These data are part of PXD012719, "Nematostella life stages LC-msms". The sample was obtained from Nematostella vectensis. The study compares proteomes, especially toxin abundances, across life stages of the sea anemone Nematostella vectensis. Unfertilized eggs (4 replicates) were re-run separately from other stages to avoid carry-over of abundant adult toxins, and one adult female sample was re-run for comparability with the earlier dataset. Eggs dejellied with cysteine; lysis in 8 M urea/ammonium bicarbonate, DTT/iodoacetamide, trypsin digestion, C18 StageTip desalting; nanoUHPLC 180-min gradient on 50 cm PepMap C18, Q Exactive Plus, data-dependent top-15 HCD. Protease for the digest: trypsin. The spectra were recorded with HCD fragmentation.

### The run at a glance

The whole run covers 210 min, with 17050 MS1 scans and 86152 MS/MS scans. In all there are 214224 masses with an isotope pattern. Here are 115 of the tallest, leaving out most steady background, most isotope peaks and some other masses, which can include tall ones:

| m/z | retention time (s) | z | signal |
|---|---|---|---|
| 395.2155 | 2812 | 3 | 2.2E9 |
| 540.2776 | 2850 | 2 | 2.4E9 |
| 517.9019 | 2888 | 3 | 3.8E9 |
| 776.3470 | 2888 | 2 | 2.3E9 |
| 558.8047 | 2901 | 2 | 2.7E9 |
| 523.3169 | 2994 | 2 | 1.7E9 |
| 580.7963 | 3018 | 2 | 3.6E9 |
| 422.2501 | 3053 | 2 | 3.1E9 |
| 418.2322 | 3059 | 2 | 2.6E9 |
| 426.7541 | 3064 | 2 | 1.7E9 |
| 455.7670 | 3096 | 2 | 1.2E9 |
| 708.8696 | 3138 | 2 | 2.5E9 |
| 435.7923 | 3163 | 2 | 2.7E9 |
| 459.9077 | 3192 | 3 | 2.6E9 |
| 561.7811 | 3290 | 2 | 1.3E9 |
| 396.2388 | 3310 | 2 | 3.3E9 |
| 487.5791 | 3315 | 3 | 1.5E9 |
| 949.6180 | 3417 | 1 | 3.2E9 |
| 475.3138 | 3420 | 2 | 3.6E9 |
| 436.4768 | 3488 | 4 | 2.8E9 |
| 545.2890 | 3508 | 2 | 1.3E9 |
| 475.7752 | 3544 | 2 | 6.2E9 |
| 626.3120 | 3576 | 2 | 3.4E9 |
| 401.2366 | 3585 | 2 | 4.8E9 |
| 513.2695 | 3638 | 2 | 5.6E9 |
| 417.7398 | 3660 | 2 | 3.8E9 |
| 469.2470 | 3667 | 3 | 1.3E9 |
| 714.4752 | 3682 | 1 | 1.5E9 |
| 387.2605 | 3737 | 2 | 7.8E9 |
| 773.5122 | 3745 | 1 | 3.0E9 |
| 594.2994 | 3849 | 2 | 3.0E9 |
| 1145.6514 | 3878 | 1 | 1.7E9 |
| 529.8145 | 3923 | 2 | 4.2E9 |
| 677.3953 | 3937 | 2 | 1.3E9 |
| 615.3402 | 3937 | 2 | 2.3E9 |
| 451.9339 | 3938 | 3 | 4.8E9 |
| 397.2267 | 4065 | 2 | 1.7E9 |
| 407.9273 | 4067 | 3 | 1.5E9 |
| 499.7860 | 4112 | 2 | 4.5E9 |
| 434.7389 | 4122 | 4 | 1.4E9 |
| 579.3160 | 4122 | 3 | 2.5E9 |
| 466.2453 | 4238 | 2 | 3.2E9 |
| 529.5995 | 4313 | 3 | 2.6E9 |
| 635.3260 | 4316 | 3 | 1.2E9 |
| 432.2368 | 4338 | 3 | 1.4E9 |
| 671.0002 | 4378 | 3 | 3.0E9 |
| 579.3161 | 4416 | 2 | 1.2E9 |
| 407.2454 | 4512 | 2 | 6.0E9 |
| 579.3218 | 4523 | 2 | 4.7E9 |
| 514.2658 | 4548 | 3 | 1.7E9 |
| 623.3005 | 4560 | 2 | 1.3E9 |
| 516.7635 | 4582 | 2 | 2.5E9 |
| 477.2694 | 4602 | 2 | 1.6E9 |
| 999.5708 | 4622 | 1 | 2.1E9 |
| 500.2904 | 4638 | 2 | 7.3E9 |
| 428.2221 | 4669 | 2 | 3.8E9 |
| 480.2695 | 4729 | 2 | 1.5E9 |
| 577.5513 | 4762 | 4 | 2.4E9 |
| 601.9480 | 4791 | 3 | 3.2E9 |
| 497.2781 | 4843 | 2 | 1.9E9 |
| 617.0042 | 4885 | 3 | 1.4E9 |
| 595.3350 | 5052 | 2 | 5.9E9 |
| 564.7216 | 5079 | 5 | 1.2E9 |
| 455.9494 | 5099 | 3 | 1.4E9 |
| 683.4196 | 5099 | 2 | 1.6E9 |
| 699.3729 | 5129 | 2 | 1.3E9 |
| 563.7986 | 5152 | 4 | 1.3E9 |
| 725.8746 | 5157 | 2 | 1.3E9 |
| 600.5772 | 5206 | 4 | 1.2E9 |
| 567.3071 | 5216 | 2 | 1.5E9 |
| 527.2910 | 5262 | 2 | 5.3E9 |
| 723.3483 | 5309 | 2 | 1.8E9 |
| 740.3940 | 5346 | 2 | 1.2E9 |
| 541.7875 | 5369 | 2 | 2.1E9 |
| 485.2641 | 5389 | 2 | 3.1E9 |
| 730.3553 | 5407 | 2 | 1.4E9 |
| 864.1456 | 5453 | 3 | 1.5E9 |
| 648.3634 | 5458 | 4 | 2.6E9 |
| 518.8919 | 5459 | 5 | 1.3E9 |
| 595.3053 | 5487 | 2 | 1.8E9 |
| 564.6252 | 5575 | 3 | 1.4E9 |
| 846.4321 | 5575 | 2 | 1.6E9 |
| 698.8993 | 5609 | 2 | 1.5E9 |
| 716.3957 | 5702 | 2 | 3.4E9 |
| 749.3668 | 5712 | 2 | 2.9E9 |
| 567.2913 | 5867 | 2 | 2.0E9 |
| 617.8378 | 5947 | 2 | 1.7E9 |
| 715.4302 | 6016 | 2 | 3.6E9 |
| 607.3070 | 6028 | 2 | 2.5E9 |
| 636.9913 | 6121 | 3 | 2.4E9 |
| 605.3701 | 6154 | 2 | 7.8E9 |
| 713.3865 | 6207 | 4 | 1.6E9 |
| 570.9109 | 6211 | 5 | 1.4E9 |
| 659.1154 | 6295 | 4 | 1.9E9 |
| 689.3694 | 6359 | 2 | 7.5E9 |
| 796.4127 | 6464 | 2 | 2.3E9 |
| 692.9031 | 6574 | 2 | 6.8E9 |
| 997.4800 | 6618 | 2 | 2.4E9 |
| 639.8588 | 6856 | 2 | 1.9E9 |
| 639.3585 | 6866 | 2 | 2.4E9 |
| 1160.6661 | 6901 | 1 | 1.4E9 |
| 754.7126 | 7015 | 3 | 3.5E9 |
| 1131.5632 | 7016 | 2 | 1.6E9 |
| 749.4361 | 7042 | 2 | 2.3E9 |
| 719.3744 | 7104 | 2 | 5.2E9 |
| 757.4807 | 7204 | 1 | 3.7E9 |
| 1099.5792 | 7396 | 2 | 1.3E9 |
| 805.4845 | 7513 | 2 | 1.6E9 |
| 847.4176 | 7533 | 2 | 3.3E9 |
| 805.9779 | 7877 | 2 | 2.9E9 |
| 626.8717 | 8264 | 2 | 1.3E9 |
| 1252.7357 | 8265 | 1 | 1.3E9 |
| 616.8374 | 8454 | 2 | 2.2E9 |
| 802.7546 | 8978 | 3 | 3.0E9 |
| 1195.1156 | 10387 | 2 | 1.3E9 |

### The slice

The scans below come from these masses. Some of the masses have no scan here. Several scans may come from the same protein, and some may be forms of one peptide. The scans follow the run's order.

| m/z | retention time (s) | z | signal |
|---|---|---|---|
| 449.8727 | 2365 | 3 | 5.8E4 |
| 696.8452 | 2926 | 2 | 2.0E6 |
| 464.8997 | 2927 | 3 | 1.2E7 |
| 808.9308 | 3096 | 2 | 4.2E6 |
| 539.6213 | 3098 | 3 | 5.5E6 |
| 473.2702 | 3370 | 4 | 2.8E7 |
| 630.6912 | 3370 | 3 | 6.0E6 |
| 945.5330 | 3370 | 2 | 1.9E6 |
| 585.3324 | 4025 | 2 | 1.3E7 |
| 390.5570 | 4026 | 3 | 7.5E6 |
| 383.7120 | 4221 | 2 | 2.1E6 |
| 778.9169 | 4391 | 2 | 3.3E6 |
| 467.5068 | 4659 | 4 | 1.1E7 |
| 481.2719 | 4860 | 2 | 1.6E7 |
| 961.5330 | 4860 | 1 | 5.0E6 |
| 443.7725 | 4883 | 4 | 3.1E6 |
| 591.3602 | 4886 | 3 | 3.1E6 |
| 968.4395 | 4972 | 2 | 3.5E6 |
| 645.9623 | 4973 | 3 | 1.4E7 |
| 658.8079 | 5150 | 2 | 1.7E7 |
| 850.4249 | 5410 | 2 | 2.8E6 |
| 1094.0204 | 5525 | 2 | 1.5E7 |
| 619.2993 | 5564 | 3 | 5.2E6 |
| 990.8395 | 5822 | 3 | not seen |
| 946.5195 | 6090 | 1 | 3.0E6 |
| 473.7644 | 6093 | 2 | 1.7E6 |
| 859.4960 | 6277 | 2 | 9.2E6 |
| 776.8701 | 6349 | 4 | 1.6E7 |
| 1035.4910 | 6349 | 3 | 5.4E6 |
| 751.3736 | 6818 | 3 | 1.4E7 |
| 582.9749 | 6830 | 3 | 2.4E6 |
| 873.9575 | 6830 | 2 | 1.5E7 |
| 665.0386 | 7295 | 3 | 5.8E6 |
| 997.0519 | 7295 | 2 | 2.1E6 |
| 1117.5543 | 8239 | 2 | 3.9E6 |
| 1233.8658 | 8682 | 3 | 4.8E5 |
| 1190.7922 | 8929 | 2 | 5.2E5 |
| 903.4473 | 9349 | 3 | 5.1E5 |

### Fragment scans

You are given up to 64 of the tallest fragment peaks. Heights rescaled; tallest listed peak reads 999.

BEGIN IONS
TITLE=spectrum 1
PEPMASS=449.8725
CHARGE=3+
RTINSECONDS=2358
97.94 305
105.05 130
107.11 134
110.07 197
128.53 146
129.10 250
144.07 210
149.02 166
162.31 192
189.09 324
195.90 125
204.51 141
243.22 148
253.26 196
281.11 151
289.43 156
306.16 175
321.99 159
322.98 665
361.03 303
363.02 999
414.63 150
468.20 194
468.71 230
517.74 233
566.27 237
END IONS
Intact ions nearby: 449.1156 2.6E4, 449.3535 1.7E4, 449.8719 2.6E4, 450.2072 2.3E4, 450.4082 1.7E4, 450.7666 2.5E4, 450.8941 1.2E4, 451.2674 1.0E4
Fragment annotation: no assignments
Putative peptide: unknown

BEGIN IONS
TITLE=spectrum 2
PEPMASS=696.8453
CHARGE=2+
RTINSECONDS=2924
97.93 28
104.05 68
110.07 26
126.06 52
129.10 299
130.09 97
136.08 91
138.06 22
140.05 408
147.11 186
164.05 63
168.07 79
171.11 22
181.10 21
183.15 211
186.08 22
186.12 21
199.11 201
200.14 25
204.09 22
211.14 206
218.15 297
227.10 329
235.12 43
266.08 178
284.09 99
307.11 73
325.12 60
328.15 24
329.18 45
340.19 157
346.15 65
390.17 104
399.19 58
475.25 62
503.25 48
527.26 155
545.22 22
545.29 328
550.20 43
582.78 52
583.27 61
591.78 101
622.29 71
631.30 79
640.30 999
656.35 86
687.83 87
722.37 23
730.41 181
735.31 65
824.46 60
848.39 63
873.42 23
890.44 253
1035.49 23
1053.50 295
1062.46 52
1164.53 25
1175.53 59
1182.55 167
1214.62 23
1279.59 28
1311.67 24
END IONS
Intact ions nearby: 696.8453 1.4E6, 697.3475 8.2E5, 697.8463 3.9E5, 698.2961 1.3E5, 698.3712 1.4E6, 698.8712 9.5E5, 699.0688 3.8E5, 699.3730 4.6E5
Fragment annotation:
y(1)	147.11
y(2)	218.15
y(5)	545.29
y(7)	730.41
y(8)	890.44
y(9)	1053.50
y(9) 2+	527.26
y(10)	1182.55
y(10) 2+	591.78
y(11)	1279.59
y(11) 2+	640.30
b(2)	211.14
b(3)	340.19
b(4)	503.25
b(7)	848.39
b(10)	1175.53
y(1)-H2O	129.10
y(1)-NH3	130.09
y(2)-H2O	200.14
y(3)-H2O	329.18
y(8)-NH3	873.42
y(9)-H2O	1035.49
y(10)-H2O	1164.53
y(10)-H2O 2+	582.78
y(11)-H2O 2+	631.30
a(2)	183.15
a(4)	475.25
prec-H2O 2+	687.83
int(PT-CO)	171.11
int(PT-H2O)	181.10
int(GK)	186.12
int(PT)	199.11
int(PE)	227.10
int(PTE)	328.15
int(C[+57.0215]GK)	346.15
int(PEY)	390.17
int(PTEA)	399.19
int(PEYC[+57.0215])	550.20
int(PEYC[+57.0215]GK)	735.31
Y immonium	136.08
Putative peptide: LPEYC[+57.0215]GKPTEAK (99%)

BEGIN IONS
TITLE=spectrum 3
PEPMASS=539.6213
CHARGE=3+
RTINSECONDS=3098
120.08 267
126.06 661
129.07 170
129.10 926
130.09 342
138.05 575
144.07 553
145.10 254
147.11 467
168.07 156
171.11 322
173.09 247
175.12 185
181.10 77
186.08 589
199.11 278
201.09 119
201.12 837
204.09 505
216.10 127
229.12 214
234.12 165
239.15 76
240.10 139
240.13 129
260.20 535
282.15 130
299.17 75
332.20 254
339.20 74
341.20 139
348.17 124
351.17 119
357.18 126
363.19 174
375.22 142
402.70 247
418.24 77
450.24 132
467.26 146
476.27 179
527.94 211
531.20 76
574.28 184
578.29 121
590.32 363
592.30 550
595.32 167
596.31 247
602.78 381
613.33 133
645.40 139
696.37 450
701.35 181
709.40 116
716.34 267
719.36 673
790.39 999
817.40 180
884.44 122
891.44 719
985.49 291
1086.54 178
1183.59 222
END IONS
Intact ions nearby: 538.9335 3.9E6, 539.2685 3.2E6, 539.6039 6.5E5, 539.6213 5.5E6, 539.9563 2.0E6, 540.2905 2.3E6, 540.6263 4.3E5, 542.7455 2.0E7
Fragment annotation:
y(1)	147.11
y(2)	260.20
y(3)	375.22
y(4)	476.27
y(5)	590.32
y(6)	719.36
y(7)	790.39
y(8)	891.44
b(5)	613.33
y(1)-H2O	129.10
y(1)-NH3	130.09
y(6)-H2O	701.35
b(2)-H2O	239.15
b(2)-NH3	240.13
b(2)-H2O 2+	120.08
b(3)-NH3	339.20
b(4)-H2O	467.26
b(5)-H2O	595.32
int(VEQ)	357.18
Putative peptide: QKVEQLTAENTDLK (99%)

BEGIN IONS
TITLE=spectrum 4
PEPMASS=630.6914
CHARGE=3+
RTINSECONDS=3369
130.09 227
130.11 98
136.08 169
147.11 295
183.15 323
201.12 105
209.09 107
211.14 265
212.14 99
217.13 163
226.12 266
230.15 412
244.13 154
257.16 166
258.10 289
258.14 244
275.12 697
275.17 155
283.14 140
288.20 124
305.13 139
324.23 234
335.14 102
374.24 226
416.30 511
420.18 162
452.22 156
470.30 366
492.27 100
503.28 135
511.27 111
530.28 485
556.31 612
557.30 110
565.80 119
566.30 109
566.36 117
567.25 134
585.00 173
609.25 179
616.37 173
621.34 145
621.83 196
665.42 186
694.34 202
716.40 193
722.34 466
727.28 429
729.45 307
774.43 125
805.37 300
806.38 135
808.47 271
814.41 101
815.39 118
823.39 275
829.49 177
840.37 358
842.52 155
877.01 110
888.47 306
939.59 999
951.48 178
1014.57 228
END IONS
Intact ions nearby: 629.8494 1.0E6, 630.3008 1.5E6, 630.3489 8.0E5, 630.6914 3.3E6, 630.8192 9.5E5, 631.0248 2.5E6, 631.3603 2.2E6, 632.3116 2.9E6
Fragment annotation:
y(1)	147.11
y(2)	275.17
y(3)	374.24
y(4)	503.28
y(6)	729.45
y(8)	939.59
y(8) 2+	470.30
y(14) 2+	808.47
y(15) 2+	877.01
y(15) 3+	585.00
b(2)	275.12
b(5)	609.25
b(5) 2+	305.13
b(6)	722.34
b(7)	823.39
b(8)	951.48
y(1)-NH3	130.09
y(2)-H2O	257.16
y(2)-NH3	258.14
b(3)-H2O	420.18
b(7)-H2O	805.37
int(PL-CO)	183.15
int(PL)	211.14
int(TK-H2O)	212.14
int(TK)	230.15
int(PLL)	324.23
int(YNG)	335.14
int(PLLLEV)	665.42
Y immonium	136.08
Putative peptide: HHYNGITKPLLLEVQK (99%)
Probable co-eluting peptide: FPGQLNADLRK, charge 2, m/z 629.85; its peaks: y(3) 416.30, y(6) 716.40, y(7) 829.49, y(9) 1014.57

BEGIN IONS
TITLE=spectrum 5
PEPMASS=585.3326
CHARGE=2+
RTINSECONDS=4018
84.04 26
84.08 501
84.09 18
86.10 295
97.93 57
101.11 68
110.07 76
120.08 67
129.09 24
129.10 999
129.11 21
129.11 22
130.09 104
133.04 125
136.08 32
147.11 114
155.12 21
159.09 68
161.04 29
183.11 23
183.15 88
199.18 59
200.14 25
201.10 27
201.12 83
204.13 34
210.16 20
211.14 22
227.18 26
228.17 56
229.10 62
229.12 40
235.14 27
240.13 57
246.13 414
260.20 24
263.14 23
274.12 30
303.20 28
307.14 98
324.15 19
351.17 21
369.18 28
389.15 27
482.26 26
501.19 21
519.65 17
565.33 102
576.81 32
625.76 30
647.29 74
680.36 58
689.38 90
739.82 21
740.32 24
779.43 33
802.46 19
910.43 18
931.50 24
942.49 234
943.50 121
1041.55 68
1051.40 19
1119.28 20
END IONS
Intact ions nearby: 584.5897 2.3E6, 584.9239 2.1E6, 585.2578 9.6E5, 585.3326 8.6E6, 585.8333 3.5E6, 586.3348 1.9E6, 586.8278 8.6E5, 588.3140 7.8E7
Fragment annotation:
y(1)	147.11
y(2)	260.20
y(5)	565.33
y(6)	680.36
y(7)	779.43
y(8)	942.49
y(9)	1041.55
b(2)	228.17
y(1)-H2O	129.10
y(1)-NH3	130.09
b(2)-H2O	210.16
b(2)-NH3	211.14
a(1)	101.11
prec-NH3 2+	576.81
K-NH3 immonium	84.08
L/I immonium	86.10
F immonium	120.08
Y immonium	136.08
Putative peptide: KVYVDTGFLK (99%)

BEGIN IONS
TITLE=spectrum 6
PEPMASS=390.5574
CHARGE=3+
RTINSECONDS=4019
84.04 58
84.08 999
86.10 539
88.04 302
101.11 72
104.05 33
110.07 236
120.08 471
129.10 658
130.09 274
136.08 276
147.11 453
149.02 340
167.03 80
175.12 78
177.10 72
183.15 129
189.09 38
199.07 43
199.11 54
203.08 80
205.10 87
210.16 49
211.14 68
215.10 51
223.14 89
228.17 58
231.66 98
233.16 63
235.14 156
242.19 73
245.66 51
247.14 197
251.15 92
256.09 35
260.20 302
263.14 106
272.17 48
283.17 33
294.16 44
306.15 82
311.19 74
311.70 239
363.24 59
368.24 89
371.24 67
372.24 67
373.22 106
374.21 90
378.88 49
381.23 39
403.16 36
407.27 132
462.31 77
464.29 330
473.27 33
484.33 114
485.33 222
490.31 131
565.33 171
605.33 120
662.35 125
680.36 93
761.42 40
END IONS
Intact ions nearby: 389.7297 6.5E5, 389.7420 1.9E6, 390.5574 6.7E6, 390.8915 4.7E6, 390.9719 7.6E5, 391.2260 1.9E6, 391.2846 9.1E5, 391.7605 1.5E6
Same neutral mass as scan 5, in a different charge state and at about the same time. Shared peaks include that scan's b(2), y(1), y(2), y(5) and y(6).
Fragment annotation:
y(1)	147.11
y(2)	260.20
y(3)	407.27
y(4)	464.29
y(5)	565.33
y(5) 2+	283.17
y(6)	680.36
b(2)	228.17
b(4)	490.31
b(4) 2+	245.66
b(5)	605.33
y(1)-H2O	129.10
y(1)-NH3	130.09
y(2)-H2O	242.19
y(6)-H2O	662.35
y(7)-H2O	761.42
b(2)-H2O	210.16
b(2)-NH3	211.14
b(3)-H2O	373.22
b(3)-NH3	374.21
b(4)-NH3	473.27
a(1)	101.11
a(3)	363.24
a(4)	462.31
int(GF-CO)	177.10
int(GF)	205.10
int(VD)	215.10
int(VY-CO)	235.14
int(VY)	263.14
int(TGF)	306.15
K-NH3 immonium	84.08
L/I immonium	86.10
D immonium	88.04
F immonium	120.08
Y immonium	136.08
Putative peptide: KVYVDTGFLK (99%)

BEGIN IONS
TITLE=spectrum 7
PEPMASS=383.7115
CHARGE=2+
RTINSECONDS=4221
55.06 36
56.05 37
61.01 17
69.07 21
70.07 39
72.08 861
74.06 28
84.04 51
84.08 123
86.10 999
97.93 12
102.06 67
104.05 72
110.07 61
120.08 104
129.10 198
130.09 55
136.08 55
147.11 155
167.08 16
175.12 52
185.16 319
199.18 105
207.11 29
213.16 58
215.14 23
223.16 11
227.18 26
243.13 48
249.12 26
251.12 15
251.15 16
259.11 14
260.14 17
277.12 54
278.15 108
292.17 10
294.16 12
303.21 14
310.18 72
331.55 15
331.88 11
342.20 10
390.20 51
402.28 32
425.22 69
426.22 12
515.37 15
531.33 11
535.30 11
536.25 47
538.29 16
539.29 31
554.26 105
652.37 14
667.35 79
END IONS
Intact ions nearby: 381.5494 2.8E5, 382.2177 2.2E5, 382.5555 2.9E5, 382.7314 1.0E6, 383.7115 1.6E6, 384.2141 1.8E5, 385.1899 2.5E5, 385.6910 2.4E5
Fragment annotation: no assignments
Putative peptide: no confident match

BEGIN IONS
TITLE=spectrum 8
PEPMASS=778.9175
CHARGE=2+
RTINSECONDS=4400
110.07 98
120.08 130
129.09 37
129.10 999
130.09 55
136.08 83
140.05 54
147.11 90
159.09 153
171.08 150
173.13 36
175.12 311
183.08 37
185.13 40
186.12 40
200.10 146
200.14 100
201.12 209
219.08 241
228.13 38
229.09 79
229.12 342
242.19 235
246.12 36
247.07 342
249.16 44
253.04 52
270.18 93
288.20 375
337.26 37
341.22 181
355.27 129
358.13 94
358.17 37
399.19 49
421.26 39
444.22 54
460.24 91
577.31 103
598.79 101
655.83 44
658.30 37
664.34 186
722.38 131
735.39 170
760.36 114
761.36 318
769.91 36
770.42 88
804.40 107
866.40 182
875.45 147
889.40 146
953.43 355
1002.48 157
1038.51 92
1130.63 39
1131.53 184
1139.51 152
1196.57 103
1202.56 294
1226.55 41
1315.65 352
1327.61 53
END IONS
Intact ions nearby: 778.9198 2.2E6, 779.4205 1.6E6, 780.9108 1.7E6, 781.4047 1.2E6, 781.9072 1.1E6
Fragment annotation: no assignments
Putative peptide: no confident match

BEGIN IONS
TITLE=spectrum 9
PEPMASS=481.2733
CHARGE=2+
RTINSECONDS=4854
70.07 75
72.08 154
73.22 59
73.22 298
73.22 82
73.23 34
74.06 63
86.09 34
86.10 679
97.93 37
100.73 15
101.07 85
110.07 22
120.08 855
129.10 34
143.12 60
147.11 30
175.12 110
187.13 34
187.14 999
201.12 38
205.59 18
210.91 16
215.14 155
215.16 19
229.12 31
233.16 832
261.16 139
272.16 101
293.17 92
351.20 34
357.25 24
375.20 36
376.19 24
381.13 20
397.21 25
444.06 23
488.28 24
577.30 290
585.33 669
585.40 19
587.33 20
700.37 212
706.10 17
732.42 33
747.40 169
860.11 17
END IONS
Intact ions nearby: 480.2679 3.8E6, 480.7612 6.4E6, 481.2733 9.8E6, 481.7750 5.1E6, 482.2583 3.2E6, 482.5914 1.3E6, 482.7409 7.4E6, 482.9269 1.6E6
Fragment annotation:
y(1)	147.11
y(3)	351.20
y(5)	577.30
y(7)	747.40
b(2)	215.14
b(3)	272.16
y(1)-H2O	129.10
a(1)	74.06
a(2)	187.14
int(GLPE)	397.21
P immonium	70.07
L/I immonium	86.10
F immonium	120.08
Putative peptide: TLGLPEGFK (90%)

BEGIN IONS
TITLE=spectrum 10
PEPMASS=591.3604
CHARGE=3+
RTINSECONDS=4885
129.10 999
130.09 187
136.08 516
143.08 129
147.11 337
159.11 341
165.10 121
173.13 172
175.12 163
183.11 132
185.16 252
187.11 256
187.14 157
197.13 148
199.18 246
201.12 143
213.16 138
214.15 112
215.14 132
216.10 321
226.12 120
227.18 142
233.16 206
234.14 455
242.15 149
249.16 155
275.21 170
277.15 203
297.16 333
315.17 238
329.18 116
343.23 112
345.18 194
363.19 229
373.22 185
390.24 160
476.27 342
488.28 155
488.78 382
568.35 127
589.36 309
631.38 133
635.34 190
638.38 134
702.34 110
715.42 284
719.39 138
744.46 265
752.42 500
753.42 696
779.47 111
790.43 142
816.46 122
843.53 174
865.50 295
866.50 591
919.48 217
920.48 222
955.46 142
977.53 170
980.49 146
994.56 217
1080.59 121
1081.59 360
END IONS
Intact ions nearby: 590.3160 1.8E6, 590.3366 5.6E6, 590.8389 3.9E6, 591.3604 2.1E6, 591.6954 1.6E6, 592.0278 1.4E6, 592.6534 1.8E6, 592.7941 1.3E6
Fragment annotation:
y(1)	147.11
y(2)	275.21
y(3)	390.24
y(5)	631.38
y(6)	744.46
y(7)	843.53
y(12) 2+	715.42
y(13) 2+	779.47
b(2)	215.14
b(3)	343.23
b(7)	816.46
y(1)-H2O	129.10
y(1)-NH3	130.09
y(3)-NH3 2+	187.11
b(2)-H2O	197.13
a(2)	187.14
Putative peptide: LTKPFTQLVIQLDKK (99%)

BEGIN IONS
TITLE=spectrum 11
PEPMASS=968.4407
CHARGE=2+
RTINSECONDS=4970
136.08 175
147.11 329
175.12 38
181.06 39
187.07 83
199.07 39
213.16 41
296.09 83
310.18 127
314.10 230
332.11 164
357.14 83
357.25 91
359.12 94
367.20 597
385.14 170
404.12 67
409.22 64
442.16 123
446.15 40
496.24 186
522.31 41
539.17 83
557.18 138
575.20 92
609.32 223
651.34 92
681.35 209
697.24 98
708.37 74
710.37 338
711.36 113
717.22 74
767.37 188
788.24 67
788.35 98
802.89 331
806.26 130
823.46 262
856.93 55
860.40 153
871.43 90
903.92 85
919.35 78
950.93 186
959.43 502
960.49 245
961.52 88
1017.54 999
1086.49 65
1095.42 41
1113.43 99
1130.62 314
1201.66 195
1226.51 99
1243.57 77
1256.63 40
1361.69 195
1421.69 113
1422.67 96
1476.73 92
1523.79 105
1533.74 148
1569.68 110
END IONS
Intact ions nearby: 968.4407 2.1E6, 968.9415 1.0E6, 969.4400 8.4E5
Fragment annotation:
y(1)	147.11
y(2)	310.18
y(3)	367.20
y(4)	496.24
y(5)	609.32
y(6)	710.37
y(7)	823.46
y(9)	1017.54
y(10)	1130.62
y(11)	1201.66
y(12)	1361.69
y(12) 2+	681.35
y(14)	1533.74
y(14) 2+	767.37
y(15) 2+	802.89
y(16) 2+	860.40
y(17) 2+	903.92
b(3)	332.11
b(6)	575.20
b(8)	806.26
b(9)	919.35
b(11)	1113.43
b(12)	1226.51
b(15)	1569.68
b(2)-H2O	199.07
b(3)-H2O	314.10
b(4)-H2O	385.14
b(5)-H2O	442.16
b(6)-H2O	557.18
b(7)-H2O	717.22
b(11)-H2O	1095.42
prec-H2O 2+	959.43
int(DA)	187.07
int(DAGD)	359.12
int(AGDC[+57.0215])	404.12
int(GHLT)	409.22
Y immonium	136.08
Putative peptide: ESDAGDC[+57.0215]AIGHLTLEGYK (99%)

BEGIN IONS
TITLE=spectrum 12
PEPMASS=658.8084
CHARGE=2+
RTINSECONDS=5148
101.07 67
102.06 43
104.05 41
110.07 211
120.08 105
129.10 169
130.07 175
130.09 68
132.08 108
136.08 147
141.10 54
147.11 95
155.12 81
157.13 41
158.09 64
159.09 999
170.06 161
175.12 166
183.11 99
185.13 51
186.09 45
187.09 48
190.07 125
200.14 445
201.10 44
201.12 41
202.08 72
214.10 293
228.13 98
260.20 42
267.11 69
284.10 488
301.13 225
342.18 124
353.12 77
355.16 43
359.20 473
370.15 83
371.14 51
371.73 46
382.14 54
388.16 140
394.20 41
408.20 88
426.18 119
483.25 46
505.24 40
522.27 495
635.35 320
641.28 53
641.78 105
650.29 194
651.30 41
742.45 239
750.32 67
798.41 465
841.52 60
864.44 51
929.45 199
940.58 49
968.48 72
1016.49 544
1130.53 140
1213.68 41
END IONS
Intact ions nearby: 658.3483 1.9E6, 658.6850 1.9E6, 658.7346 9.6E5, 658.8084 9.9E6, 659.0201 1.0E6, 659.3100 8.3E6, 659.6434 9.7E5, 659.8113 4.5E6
Fragment annotation:
y(1)	175.12
y(3)	359.20
y(4)	522.27
y(5)	635.35
y(6)	798.41
y(7)	929.45
y(8)	1016.49
y(9)	1130.53
b(2)	301.13
b(3)	388.16
y(1)-NH3	158.09
y(3)-NH3	342.18
y(4)-NH3	505.24
b(2)-NH3	284.10
b(3)-H2O	370.15
b(3)-NH3	371.14
prec-NH3 2+	650.29
int(NS)	202.08
int(SMY)	382.14
int(MYL)	408.20
M immonium	104.05
Y immonium	136.08
W immonium	159.09
Putative peptide: WNSMYLYPSR (99%)

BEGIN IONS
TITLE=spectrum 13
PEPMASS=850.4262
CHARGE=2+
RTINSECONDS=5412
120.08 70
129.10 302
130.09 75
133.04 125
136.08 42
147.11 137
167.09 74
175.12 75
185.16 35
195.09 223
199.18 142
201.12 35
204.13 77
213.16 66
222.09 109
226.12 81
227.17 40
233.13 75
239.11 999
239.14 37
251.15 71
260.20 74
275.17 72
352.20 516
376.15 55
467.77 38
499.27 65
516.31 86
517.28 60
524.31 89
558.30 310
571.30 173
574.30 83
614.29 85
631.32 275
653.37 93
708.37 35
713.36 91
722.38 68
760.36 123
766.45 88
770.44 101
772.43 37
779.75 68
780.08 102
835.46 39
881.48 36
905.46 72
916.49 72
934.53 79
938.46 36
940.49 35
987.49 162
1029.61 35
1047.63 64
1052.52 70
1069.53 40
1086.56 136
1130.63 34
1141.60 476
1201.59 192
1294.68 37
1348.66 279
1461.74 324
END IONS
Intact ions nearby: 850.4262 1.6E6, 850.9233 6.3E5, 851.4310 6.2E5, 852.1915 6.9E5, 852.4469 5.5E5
Fragment annotation:
y(1)	147.11
y(2)	260.20
y(4)	517.28
y(5)	574.30
y(6)	631.32
y(7)	760.36
y(9)	987.49
y(10)	1086.56
y(11)	1201.59
y(12)	1348.66
y(13)	1461.74
b(2)	239.11
b(3)	352.20
b(4)	499.27
b(5)	614.29
b(6)	713.36
b(8)	940.49
b(9)	1069.53
y(1)-H2O	129.10
y(1)-NH3	130.09
int(HL)	251.15
F immonium	120.08
C(cam) immonium	133.04
Putative peptide: THLFDVNIEGGPC[+57.0215]LK (99%)
Probable co-eluting peptide: LIKDHDIVISC[+57.0215]LPYDLHGAIAGK, charge 3, m/z 850.12; its peaks: y(2) 204.13, b(2) 227.17, y(3) 275.17, y(6) 516.31, y(7) 653.37, b(6) 722.38, y(8) 766.45, b(7) 835.46, y(9) 881.48, b(8) 934.53, y(11) 1141.60, b(11) 1294.68

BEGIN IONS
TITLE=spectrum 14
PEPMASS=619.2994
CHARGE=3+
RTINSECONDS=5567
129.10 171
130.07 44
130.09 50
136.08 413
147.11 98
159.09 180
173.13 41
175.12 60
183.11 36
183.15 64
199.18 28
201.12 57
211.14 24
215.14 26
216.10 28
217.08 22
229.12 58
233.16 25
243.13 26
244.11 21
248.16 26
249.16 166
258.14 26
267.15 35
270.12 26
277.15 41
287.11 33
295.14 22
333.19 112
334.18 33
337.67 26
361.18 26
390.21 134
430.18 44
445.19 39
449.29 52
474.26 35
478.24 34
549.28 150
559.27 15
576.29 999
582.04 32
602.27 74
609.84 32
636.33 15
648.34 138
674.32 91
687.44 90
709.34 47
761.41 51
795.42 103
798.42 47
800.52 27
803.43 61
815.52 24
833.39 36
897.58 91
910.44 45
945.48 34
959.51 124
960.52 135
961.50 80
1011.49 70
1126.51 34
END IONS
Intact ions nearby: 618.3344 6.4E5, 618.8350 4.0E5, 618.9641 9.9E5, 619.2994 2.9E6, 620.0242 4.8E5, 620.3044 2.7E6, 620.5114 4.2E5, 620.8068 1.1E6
Fragment annotation:
y(1)	175.12
y(3)	361.18
y(4)	474.26
y(7)	761.41
Y immonium	136.08
Putative peptide: C[+57.0215]FPNQQGYVLSSIEGR selected as M+1 (65%)

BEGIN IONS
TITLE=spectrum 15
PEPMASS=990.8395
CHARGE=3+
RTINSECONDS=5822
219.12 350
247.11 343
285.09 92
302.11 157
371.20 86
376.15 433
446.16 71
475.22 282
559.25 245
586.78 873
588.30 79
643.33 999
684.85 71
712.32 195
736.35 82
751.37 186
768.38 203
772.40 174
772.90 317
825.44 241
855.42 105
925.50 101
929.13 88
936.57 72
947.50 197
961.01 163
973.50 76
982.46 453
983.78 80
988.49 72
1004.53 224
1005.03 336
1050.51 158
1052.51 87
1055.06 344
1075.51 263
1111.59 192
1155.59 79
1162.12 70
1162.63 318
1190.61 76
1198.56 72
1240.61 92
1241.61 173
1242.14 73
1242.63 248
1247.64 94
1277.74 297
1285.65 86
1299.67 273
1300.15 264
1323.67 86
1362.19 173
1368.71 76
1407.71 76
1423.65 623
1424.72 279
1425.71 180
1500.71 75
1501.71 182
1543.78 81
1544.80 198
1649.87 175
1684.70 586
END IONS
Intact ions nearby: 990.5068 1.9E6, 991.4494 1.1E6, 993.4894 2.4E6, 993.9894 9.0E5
Fragment annotation:
y(10)	1240.61
y(11)	1368.71
y(11) 2+	684.85
y(14)	1649.87
y(14) 2+	825.44
y(16) 2+	925.50
y(17) 2+	961.01
y(18) 2+	1004.53
y(19) 2+	1055.06
y(20) 2+	1111.59
y(21) 2+	1162.12
y(22) 2+	1242.14
y(23) 2+	1299.67
y(18) 2+ iso1	1005.03
y(10) iso1	1241.61
y(22) 2+ iso1	1242.63
Putative peptide: AIWDC[+57.0215]TLTSASLPAIKHDSHYIVVDR selected as M+2 (90%)

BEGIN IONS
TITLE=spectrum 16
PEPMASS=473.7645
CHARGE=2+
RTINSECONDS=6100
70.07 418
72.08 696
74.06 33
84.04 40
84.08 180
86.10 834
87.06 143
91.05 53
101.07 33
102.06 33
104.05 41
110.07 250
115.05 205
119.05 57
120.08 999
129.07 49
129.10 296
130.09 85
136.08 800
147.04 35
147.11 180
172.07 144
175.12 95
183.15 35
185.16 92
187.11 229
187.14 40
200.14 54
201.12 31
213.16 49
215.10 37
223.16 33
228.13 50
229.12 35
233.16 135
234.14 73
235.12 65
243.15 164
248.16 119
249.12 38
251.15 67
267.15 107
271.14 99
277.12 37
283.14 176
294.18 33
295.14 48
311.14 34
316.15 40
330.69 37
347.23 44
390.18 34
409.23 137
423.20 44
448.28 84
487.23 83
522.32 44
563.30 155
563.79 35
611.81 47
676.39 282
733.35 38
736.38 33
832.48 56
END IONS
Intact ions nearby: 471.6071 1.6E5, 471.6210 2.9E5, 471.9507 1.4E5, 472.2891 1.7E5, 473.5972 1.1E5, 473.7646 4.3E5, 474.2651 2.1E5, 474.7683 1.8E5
Fragment annotation:
y(1)	147.11
y(2)	248.16
y(4)	448.28
y(5)	563.30
y(6)	676.39
y(8)	832.48
b(1)	115.05
b(2)	172.07
b(3)	271.14
y(1)-H2O	129.10
y(1)-NH3	130.09
a(1)	87.06
a(3)	243.15
int(LDS)	316.15
V immonium	72.08
T immonium	74.06
K-NH3 immonium	84.08
L/I immonium	86.10
Putative peptide: [+43.0058]-AGVLDSLTK (85%)

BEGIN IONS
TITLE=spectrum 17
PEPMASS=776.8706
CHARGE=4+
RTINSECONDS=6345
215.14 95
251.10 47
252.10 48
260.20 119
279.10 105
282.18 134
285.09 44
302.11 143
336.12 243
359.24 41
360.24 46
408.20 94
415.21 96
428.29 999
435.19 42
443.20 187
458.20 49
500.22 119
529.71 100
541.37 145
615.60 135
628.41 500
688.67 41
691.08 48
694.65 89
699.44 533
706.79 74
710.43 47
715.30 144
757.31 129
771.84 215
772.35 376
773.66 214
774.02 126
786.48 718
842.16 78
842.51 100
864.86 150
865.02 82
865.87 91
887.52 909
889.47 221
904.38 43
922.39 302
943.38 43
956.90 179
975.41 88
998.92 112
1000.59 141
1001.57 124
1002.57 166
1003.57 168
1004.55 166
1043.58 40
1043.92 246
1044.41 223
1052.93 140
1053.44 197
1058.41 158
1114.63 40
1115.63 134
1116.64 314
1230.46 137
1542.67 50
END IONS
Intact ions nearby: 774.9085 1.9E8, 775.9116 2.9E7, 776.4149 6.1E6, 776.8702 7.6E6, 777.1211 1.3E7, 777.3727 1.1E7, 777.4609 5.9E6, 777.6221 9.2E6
Fragment annotation:
y(2)	260.20
y(4)	428.29
y(5)	541.37
y(6)	628.41
y(7)	699.44
y(8)	786.48
y(9)	887.52
y(10)	1000.59
b(4)	443.20
b(5)	500.22
b(7)	757.31
b(8)	943.38
b(9)	1058.41
b(9) 2+	529.71
b(11)	1230.46
b(13) 2+	715.30
b(14)	1542.67
b(14) 2+	771.84
b(16) 2+	922.39
b(18) 2+	1052.93
b(20) 3+	773.66
b(13)-NH3 2+	706.79
b(18)-H2O 2+	1043.92
b(18)-NH3 2+	1044.41
a(4)	415.21
int(TL)	215.14
int(LPA)	282.18
int(WD)	302.11
b(14) 2+ iso1	772.35
b(18) 2+ iso1	1053.44
Putative peptide: AAYHGPC[+57.0215]WDGDKAIWDC[+57.0215]TLTSASLPAIK (99%)

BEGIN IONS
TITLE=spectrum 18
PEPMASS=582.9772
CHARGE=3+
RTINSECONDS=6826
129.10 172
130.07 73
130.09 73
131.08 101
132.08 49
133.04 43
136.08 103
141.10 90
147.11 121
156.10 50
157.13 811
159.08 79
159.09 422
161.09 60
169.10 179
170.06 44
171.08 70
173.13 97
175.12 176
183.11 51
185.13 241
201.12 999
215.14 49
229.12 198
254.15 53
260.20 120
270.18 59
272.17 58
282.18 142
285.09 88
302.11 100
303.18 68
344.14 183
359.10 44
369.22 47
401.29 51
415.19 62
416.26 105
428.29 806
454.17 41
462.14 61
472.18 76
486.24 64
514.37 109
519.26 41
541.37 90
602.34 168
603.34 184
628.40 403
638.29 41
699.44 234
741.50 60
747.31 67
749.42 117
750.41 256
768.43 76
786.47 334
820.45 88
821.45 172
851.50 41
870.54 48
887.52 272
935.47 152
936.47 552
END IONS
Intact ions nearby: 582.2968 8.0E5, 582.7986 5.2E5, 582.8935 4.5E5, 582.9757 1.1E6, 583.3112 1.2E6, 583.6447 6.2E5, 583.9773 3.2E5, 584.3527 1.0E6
Compared with scan 17, the neutral mass is about 1357.54 Da lighter. Recurring here: that scan's y(2), y(4), y(5), y(6), y(7), y(8) and y(9). Moved by the same mass: scan 17's b(14) to 185.13 (b(2) here).
Fragment annotation:
y(1)	147.11
y(2)	260.20
y(4)	428.29
y(5)	541.37
y(6)	628.40
y(7)	699.44
y(8)	786.47
y(9)	887.52
b(2)	185.13
b(4)	486.24
b(6)	747.31
y(1)-H2O	129.10
y(1)-NH3	130.09
a(2)	157.13
int(SA-CO)	131.08
int(PA-CO)	141.10
int(SA)	159.08
int(PA)	169.10
int(SL-CO)	173.13
int(SL-H2O)	183.11
int(SL)	201.12
int(TL)	215.14
int(LPA)	282.18
int(WD)	302.11
int(ASLP)	369.22
int(WDC[+57.0215])	462.14
C(cam) immonium	133.04
W immonium	159.09
Putative peptide: AIWDC[+57.0215]TLTSASLPAIK (99%)
Probable co-eluting peptide: DIDAFWLQR, charge 2, m/z 582.30; its peaks: y(1) 175.12, b(2) 229.12, y(2) 303.18, b(3) 344.14, y(3) 416.26, y(4) 602.34, y(6) 820.45, y(7) 935.47

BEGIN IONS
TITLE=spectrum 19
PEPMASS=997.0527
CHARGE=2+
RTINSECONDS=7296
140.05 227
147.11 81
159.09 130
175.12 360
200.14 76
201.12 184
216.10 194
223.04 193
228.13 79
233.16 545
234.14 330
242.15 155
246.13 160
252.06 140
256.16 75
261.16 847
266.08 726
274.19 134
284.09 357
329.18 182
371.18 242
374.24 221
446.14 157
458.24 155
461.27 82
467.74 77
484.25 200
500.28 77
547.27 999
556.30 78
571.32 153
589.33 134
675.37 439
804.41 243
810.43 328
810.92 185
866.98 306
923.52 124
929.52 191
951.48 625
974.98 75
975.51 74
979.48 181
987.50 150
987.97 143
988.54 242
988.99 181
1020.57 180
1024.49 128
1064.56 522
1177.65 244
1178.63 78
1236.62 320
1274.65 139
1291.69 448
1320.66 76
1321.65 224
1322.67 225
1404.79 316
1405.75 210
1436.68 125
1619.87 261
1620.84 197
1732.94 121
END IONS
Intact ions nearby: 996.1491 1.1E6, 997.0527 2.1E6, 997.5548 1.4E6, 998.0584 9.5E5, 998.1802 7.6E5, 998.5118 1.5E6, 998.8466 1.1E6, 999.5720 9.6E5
Fragment annotation:
y(1)	147.11
y(2)	234.14
y(5)	547.27
y(6)	675.37
y(7)	804.41
y(8)	951.48
y(9)	1064.56
y(10)	1177.65
y(11)	1291.69
y(12)	1404.79
y(14)	1619.87
y(14) 2+	810.43
y(15)	1732.94
y(15) 2+	866.98
y(16) 2+	923.52
b(2)	261.16
b(3)	374.24
b(4)	461.27
b(5)	589.33
y(11)-NH3	1274.65
b(5)-H2O	571.32
a(2)	233.16
prec-NH3 2+	988.54
int(LN-CO)	200.14
int(LS)	201.12
int(SQ)	216.10
int(LN)	228.13
int(QL)	242.15
int(LSQ)	329.18
Putative peptide: FLLSQLNLLFEKPSESK (99%)

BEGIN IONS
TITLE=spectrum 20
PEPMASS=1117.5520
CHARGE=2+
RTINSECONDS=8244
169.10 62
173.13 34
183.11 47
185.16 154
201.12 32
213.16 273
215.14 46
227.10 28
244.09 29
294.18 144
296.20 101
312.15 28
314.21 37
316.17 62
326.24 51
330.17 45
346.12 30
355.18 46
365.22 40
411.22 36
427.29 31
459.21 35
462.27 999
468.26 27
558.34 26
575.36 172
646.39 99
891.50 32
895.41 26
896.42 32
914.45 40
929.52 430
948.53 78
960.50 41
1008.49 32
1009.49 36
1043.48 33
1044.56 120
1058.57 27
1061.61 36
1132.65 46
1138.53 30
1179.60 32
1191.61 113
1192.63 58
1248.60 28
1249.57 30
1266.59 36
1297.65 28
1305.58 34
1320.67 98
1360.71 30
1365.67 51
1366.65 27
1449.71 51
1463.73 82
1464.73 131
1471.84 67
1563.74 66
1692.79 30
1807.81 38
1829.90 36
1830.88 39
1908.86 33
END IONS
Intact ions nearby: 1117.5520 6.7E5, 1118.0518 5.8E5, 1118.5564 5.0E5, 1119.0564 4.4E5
Fragment annotation:
y(2)	294.18
y(3)	365.22
y(4)	462.27
y(5)	575.36
y(6)	646.39
y(8)	929.52
y(9)	1044.56
y(10)	1191.61
y(11)	1320.67
y(12)	1449.71
y(13)	1563.74
y(14)	1692.79
y(15)	1807.81
y(16)	1908.86
b(2)	213.16
b(3)	326.24
b(4)	427.29
b(8)	914.45
b(9)	1043.48
b(11)	1305.58
y(15)-H2O 2+	895.41
a(2)	185.16
int(PA)	169.10
int(LT)	215.14
int(EN)	244.09
int(VLT-H2O)	296.20
int(LTD-H2O)	312.15
int(VLT)	314.21
int(PAF)	316.17
int(LTD)	330.17
int(TDE)	346.12
int(PWA)	355.18
int(LTDE)	459.21
int(PWAL)	468.26
Putative peptide: LVLTDENEEFDPWALPAFK (99%)

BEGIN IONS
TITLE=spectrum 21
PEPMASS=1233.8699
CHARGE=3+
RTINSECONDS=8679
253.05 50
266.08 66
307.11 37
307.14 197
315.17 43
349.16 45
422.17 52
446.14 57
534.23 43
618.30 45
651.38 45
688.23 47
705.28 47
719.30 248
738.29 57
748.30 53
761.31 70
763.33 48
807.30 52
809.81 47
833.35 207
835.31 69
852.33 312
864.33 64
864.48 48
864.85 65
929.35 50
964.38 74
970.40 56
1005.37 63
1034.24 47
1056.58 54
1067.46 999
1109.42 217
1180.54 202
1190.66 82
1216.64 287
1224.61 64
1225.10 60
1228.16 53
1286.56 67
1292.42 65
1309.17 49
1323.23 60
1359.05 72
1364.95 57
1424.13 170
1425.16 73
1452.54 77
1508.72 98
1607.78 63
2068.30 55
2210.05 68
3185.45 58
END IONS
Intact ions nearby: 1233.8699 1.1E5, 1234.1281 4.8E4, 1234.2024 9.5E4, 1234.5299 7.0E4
Fragment annotation:
y(2)	307.14
y(3)	422.17
y(6)	719.30
y(7)	833.35
y(8)	970.40
y(9)	1067.46
y(9) 2+	534.23
y(10)	1180.54
y(13)	1508.72
y(14)	1607.78
b(6)	738.29
b(7)	852.33
b(9)	1109.42
b(12)	1452.54
b(7)-NH3	835.31
b(24)-H2O 2+	1424.13
Putative peptide: FPFC[+57.0215]DANPC[+57.0215]PMDQFEAYVNTIIPHNPAEDC[+57.0215]K selected as M+2 (70%) / FPFC[+57.0215]DANPC[+57.0215]PMDQ[+0.9840]FEAYVNTIIPHNPAEDC[+57.0215]K selected as M+1 (20%)
Either deamidation, or the instrument picked a heavier isotope.

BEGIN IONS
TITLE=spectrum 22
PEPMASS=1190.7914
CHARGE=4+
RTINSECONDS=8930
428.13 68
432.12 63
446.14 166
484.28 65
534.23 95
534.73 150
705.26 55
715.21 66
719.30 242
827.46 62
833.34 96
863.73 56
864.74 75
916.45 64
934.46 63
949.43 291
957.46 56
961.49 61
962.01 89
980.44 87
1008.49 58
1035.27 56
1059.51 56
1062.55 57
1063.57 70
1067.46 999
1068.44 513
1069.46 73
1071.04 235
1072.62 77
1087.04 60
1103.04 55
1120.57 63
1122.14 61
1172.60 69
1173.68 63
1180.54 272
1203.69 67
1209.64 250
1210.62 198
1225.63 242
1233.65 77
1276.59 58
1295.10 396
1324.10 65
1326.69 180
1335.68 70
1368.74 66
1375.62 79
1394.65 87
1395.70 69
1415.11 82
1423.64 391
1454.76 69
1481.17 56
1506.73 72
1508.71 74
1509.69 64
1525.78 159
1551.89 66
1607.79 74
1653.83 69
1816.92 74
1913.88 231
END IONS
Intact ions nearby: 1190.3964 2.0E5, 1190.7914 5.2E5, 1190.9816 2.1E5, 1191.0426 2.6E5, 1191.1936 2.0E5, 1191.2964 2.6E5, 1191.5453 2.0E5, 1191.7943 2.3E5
Fragment annotation:
y(6)	719.30
y(7)	833.34
y(9)	1067.46
y(9) 2+	534.23
y(10)	1180.54
y(12)	1394.65
y(13)	1508.71
y(14)	1607.79
y(18) 2+	1059.51
y(22) 2+	1295.10
y(22) 3+	863.73
y(24) 2+	1423.64
y(24) 3+	949.43
b(8)	934.46
b(9)	1062.55
b(10)	1209.64
b(16)	1913.88
b(16) 2+	957.46
y(11)-NH3	1276.59
y(24)-NH3 2+	1415.11
b(8)-H2O	916.45
y(9) 2+ iso1	534.73
Putative peptide: MLYNGELLKFPFC[+57.0215]DANPC[+57.0215]PMDQFEAYVNTIIPHNPAEDC[+57.0215]K selected as M+1 (90%)

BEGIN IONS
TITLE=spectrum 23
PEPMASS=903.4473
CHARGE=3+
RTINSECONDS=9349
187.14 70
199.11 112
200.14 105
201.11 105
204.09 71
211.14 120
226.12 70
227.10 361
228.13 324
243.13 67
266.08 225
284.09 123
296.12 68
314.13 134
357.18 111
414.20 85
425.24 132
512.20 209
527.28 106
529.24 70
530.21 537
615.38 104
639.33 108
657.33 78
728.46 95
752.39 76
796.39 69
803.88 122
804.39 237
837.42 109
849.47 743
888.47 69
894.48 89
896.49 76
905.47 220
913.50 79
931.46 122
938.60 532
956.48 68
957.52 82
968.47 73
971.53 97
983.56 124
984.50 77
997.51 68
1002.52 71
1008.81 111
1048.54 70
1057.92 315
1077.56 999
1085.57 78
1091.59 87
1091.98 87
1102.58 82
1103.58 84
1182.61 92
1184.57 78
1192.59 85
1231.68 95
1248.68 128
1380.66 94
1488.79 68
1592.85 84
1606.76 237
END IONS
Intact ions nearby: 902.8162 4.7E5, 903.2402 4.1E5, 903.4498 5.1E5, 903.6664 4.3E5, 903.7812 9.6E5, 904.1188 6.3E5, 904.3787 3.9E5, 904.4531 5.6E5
Fragment annotation:
y(5)	639.33
y(7)	849.47
y(7) 2+	425.24
y(9)	1077.56
y(10)	1192.59
y(12)	1380.66
y(14)	1606.76
y(14) 2+	803.88
b(2)	228.13
b(3)	357.18
b(4)	414.20
b(5)	527.28
b(10)	1102.58
b(7)-NH3	752.39
b(11)-NH3	1182.61
a(2)	200.14
int(PES-H2O)	296.12
int(PES)	314.13
int(PESTD)	530.21
b(10) iso1	1103.58
Putative peptide: NLEGIIESFVPESTDPMPLYDTLK (90%)

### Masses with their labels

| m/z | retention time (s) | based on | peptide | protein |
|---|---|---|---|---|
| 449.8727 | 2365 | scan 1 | unknown | - |
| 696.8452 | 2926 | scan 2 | LPEYC[+57.0215]GKPTEAK | Acid phosphatase (A7RLP2) |
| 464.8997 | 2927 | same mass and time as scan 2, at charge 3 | LPEYC[+57.0215]GKPTEAK | Acid phosphatase (A7RLP2) |
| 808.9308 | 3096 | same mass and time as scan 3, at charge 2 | QKVEQLTAENTDLK | c-Myc-binding protein (A7S2N6) |
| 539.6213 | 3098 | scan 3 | QKVEQLTAENTDLK | c-Myc-binding protein (A7S2N6) |
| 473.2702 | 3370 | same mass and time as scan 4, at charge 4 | HHYNGITKPLLLEVQK | Acid phosphatase (A7RLP2) |
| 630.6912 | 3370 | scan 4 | HHYNGITKPLLLEVQK | Acid phosphatase (A7RLP2) |
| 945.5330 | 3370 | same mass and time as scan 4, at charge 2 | HHYNGITKPLLLEVQK | Acid phosphatase (A7RLP2) |
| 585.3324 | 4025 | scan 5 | KVYVDTGFLK | Acid phosphatase (A7RLP2) |
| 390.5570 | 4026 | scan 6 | KVYVDTGFLK | Acid phosphatase (A7RLP2) |
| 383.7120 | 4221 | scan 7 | unknown | - |
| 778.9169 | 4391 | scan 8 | unknown | - |
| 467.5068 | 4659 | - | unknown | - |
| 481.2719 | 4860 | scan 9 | TLGLPEGFK | Acid phosphatase (A7RLP2) |
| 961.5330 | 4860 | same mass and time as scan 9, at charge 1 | TLGLPEGFK | Acid phosphatase (A7RLP2) |
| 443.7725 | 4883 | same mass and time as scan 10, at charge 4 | LTKPFTQLVIQLDKK | Uncharacterized protein (A7RG57) |
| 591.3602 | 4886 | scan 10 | LTKPFTQLVIQLDKK | Uncharacterized protein (A7RG57) |
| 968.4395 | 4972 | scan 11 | ESDAGDC[+57.0215]AIGHLTLEGYK | Acid phosphatase (A7RLP2) |
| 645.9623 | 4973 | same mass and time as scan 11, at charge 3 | ESDAGDC[+57.0215]AIGHLTLEGYK | Acid phosphatase (A7RLP2) |
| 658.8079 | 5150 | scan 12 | WNSMYLYPSR | Acid phosphatase (A7RLP2) |
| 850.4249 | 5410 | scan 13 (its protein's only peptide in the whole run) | THLFDVNIEGGPC[+57.0215]LK | CN hydrolase domain-containing protein (A7RMU0) (rests on one peptide) |
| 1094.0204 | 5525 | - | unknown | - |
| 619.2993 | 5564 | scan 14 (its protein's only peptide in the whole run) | C[+57.0215]FPNQQGYVLSSIEGR selected as M+1 (uncertain) | Mitotic checkpoint protein BUB3 (A7RYP7), if the peptide is right (rests on one peptide) |
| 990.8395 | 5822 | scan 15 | AIWDC[+57.0215]TLTSASLPAIKHDSHYIVVDR selected as M+2 | Acid phosphatase (A7RLP2) |
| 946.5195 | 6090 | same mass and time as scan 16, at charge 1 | [+43.0058]-AGVLDSLTK | c-Myc-binding protein (A7S2N6) |
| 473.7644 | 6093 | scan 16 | [+43.0058]-AGVLDSLTK | c-Myc-binding protein (A7S2N6) |
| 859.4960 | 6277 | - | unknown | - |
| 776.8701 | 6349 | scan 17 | AAYHGPC[+57.0215]WDGDKAIWDC[+57.0215]TLTSASLPAIK | Acid phosphatase (A7RLP2) |
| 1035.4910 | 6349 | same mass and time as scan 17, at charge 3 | AAYHGPC[+57.0215]WDGDKAIWDC[+57.0215]TLTSASLPAIK | Acid phosphatase (A7RLP2) |
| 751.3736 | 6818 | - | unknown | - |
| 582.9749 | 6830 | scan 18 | AIWDC[+57.0215]TLTSASLPAIK | Acid phosphatase (A7RLP2) |
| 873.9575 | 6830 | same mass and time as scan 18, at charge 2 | AIWDC[+57.0215]TLTSASLPAIK | Acid phosphatase (A7RLP2) |
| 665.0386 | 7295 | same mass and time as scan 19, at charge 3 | FLLSQLNLLFEKPSESK | A to I editase domain-containing protein (A7SHE8) |
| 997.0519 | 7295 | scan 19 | FLLSQLNLLFEKPSESK | A to I editase domain-containing protein (A7SHE8) |
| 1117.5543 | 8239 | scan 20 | LVLTDENEEFDPWALPAFK | Uncharacterized protein (A7RG57) |
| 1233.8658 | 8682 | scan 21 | FPFC[+57.0215]DANPC[+57.0215]PMDQFEAYVNTIIPHNPAEDC[+57.0215]K selected as M+2 (uncertain) | Acid phosphatase (A7RLP2) |
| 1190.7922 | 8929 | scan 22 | MLYNGELLKFPFC[+57.0215]DANPC[+57.0215]PMDQFEAYVNTIIPHNPAEDC[+57.0215]K selected as M+1 | Acid phosphatase (A7RLP2) |
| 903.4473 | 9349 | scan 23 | NLEGIIESFVPESTDPMPLYDTLK | T-complex-associated testis-expressed protein 1 (A7RXD7) |

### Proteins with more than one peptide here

- Scans 2, 4, 5, 6, 9, 11, 12, 15, 17, 18, 21 and 22: 11 peptides of Acid phosphatase (NEMVEDRAFT_v1g239170, A7RLP2). These scans cover residues 23-43, 59-96, 107-124, 135-144, 224-239, 308-317 and 401-440 of its 460 residues.
- Scans 3 and 16: 2 peptides of c-Myc-binding protein (NEMVEDRAFT_v1g236875, A7S2N6). These scans cover residues 22-30 and 75-88 of its 104 residues.
- Scans 10 and 20: 2 peptides of Uncharacterized protein (NEMVEDRAFT_v1g238016, A7RG57). These scans cover residues 41-59 and 251-265 of its 613 residues.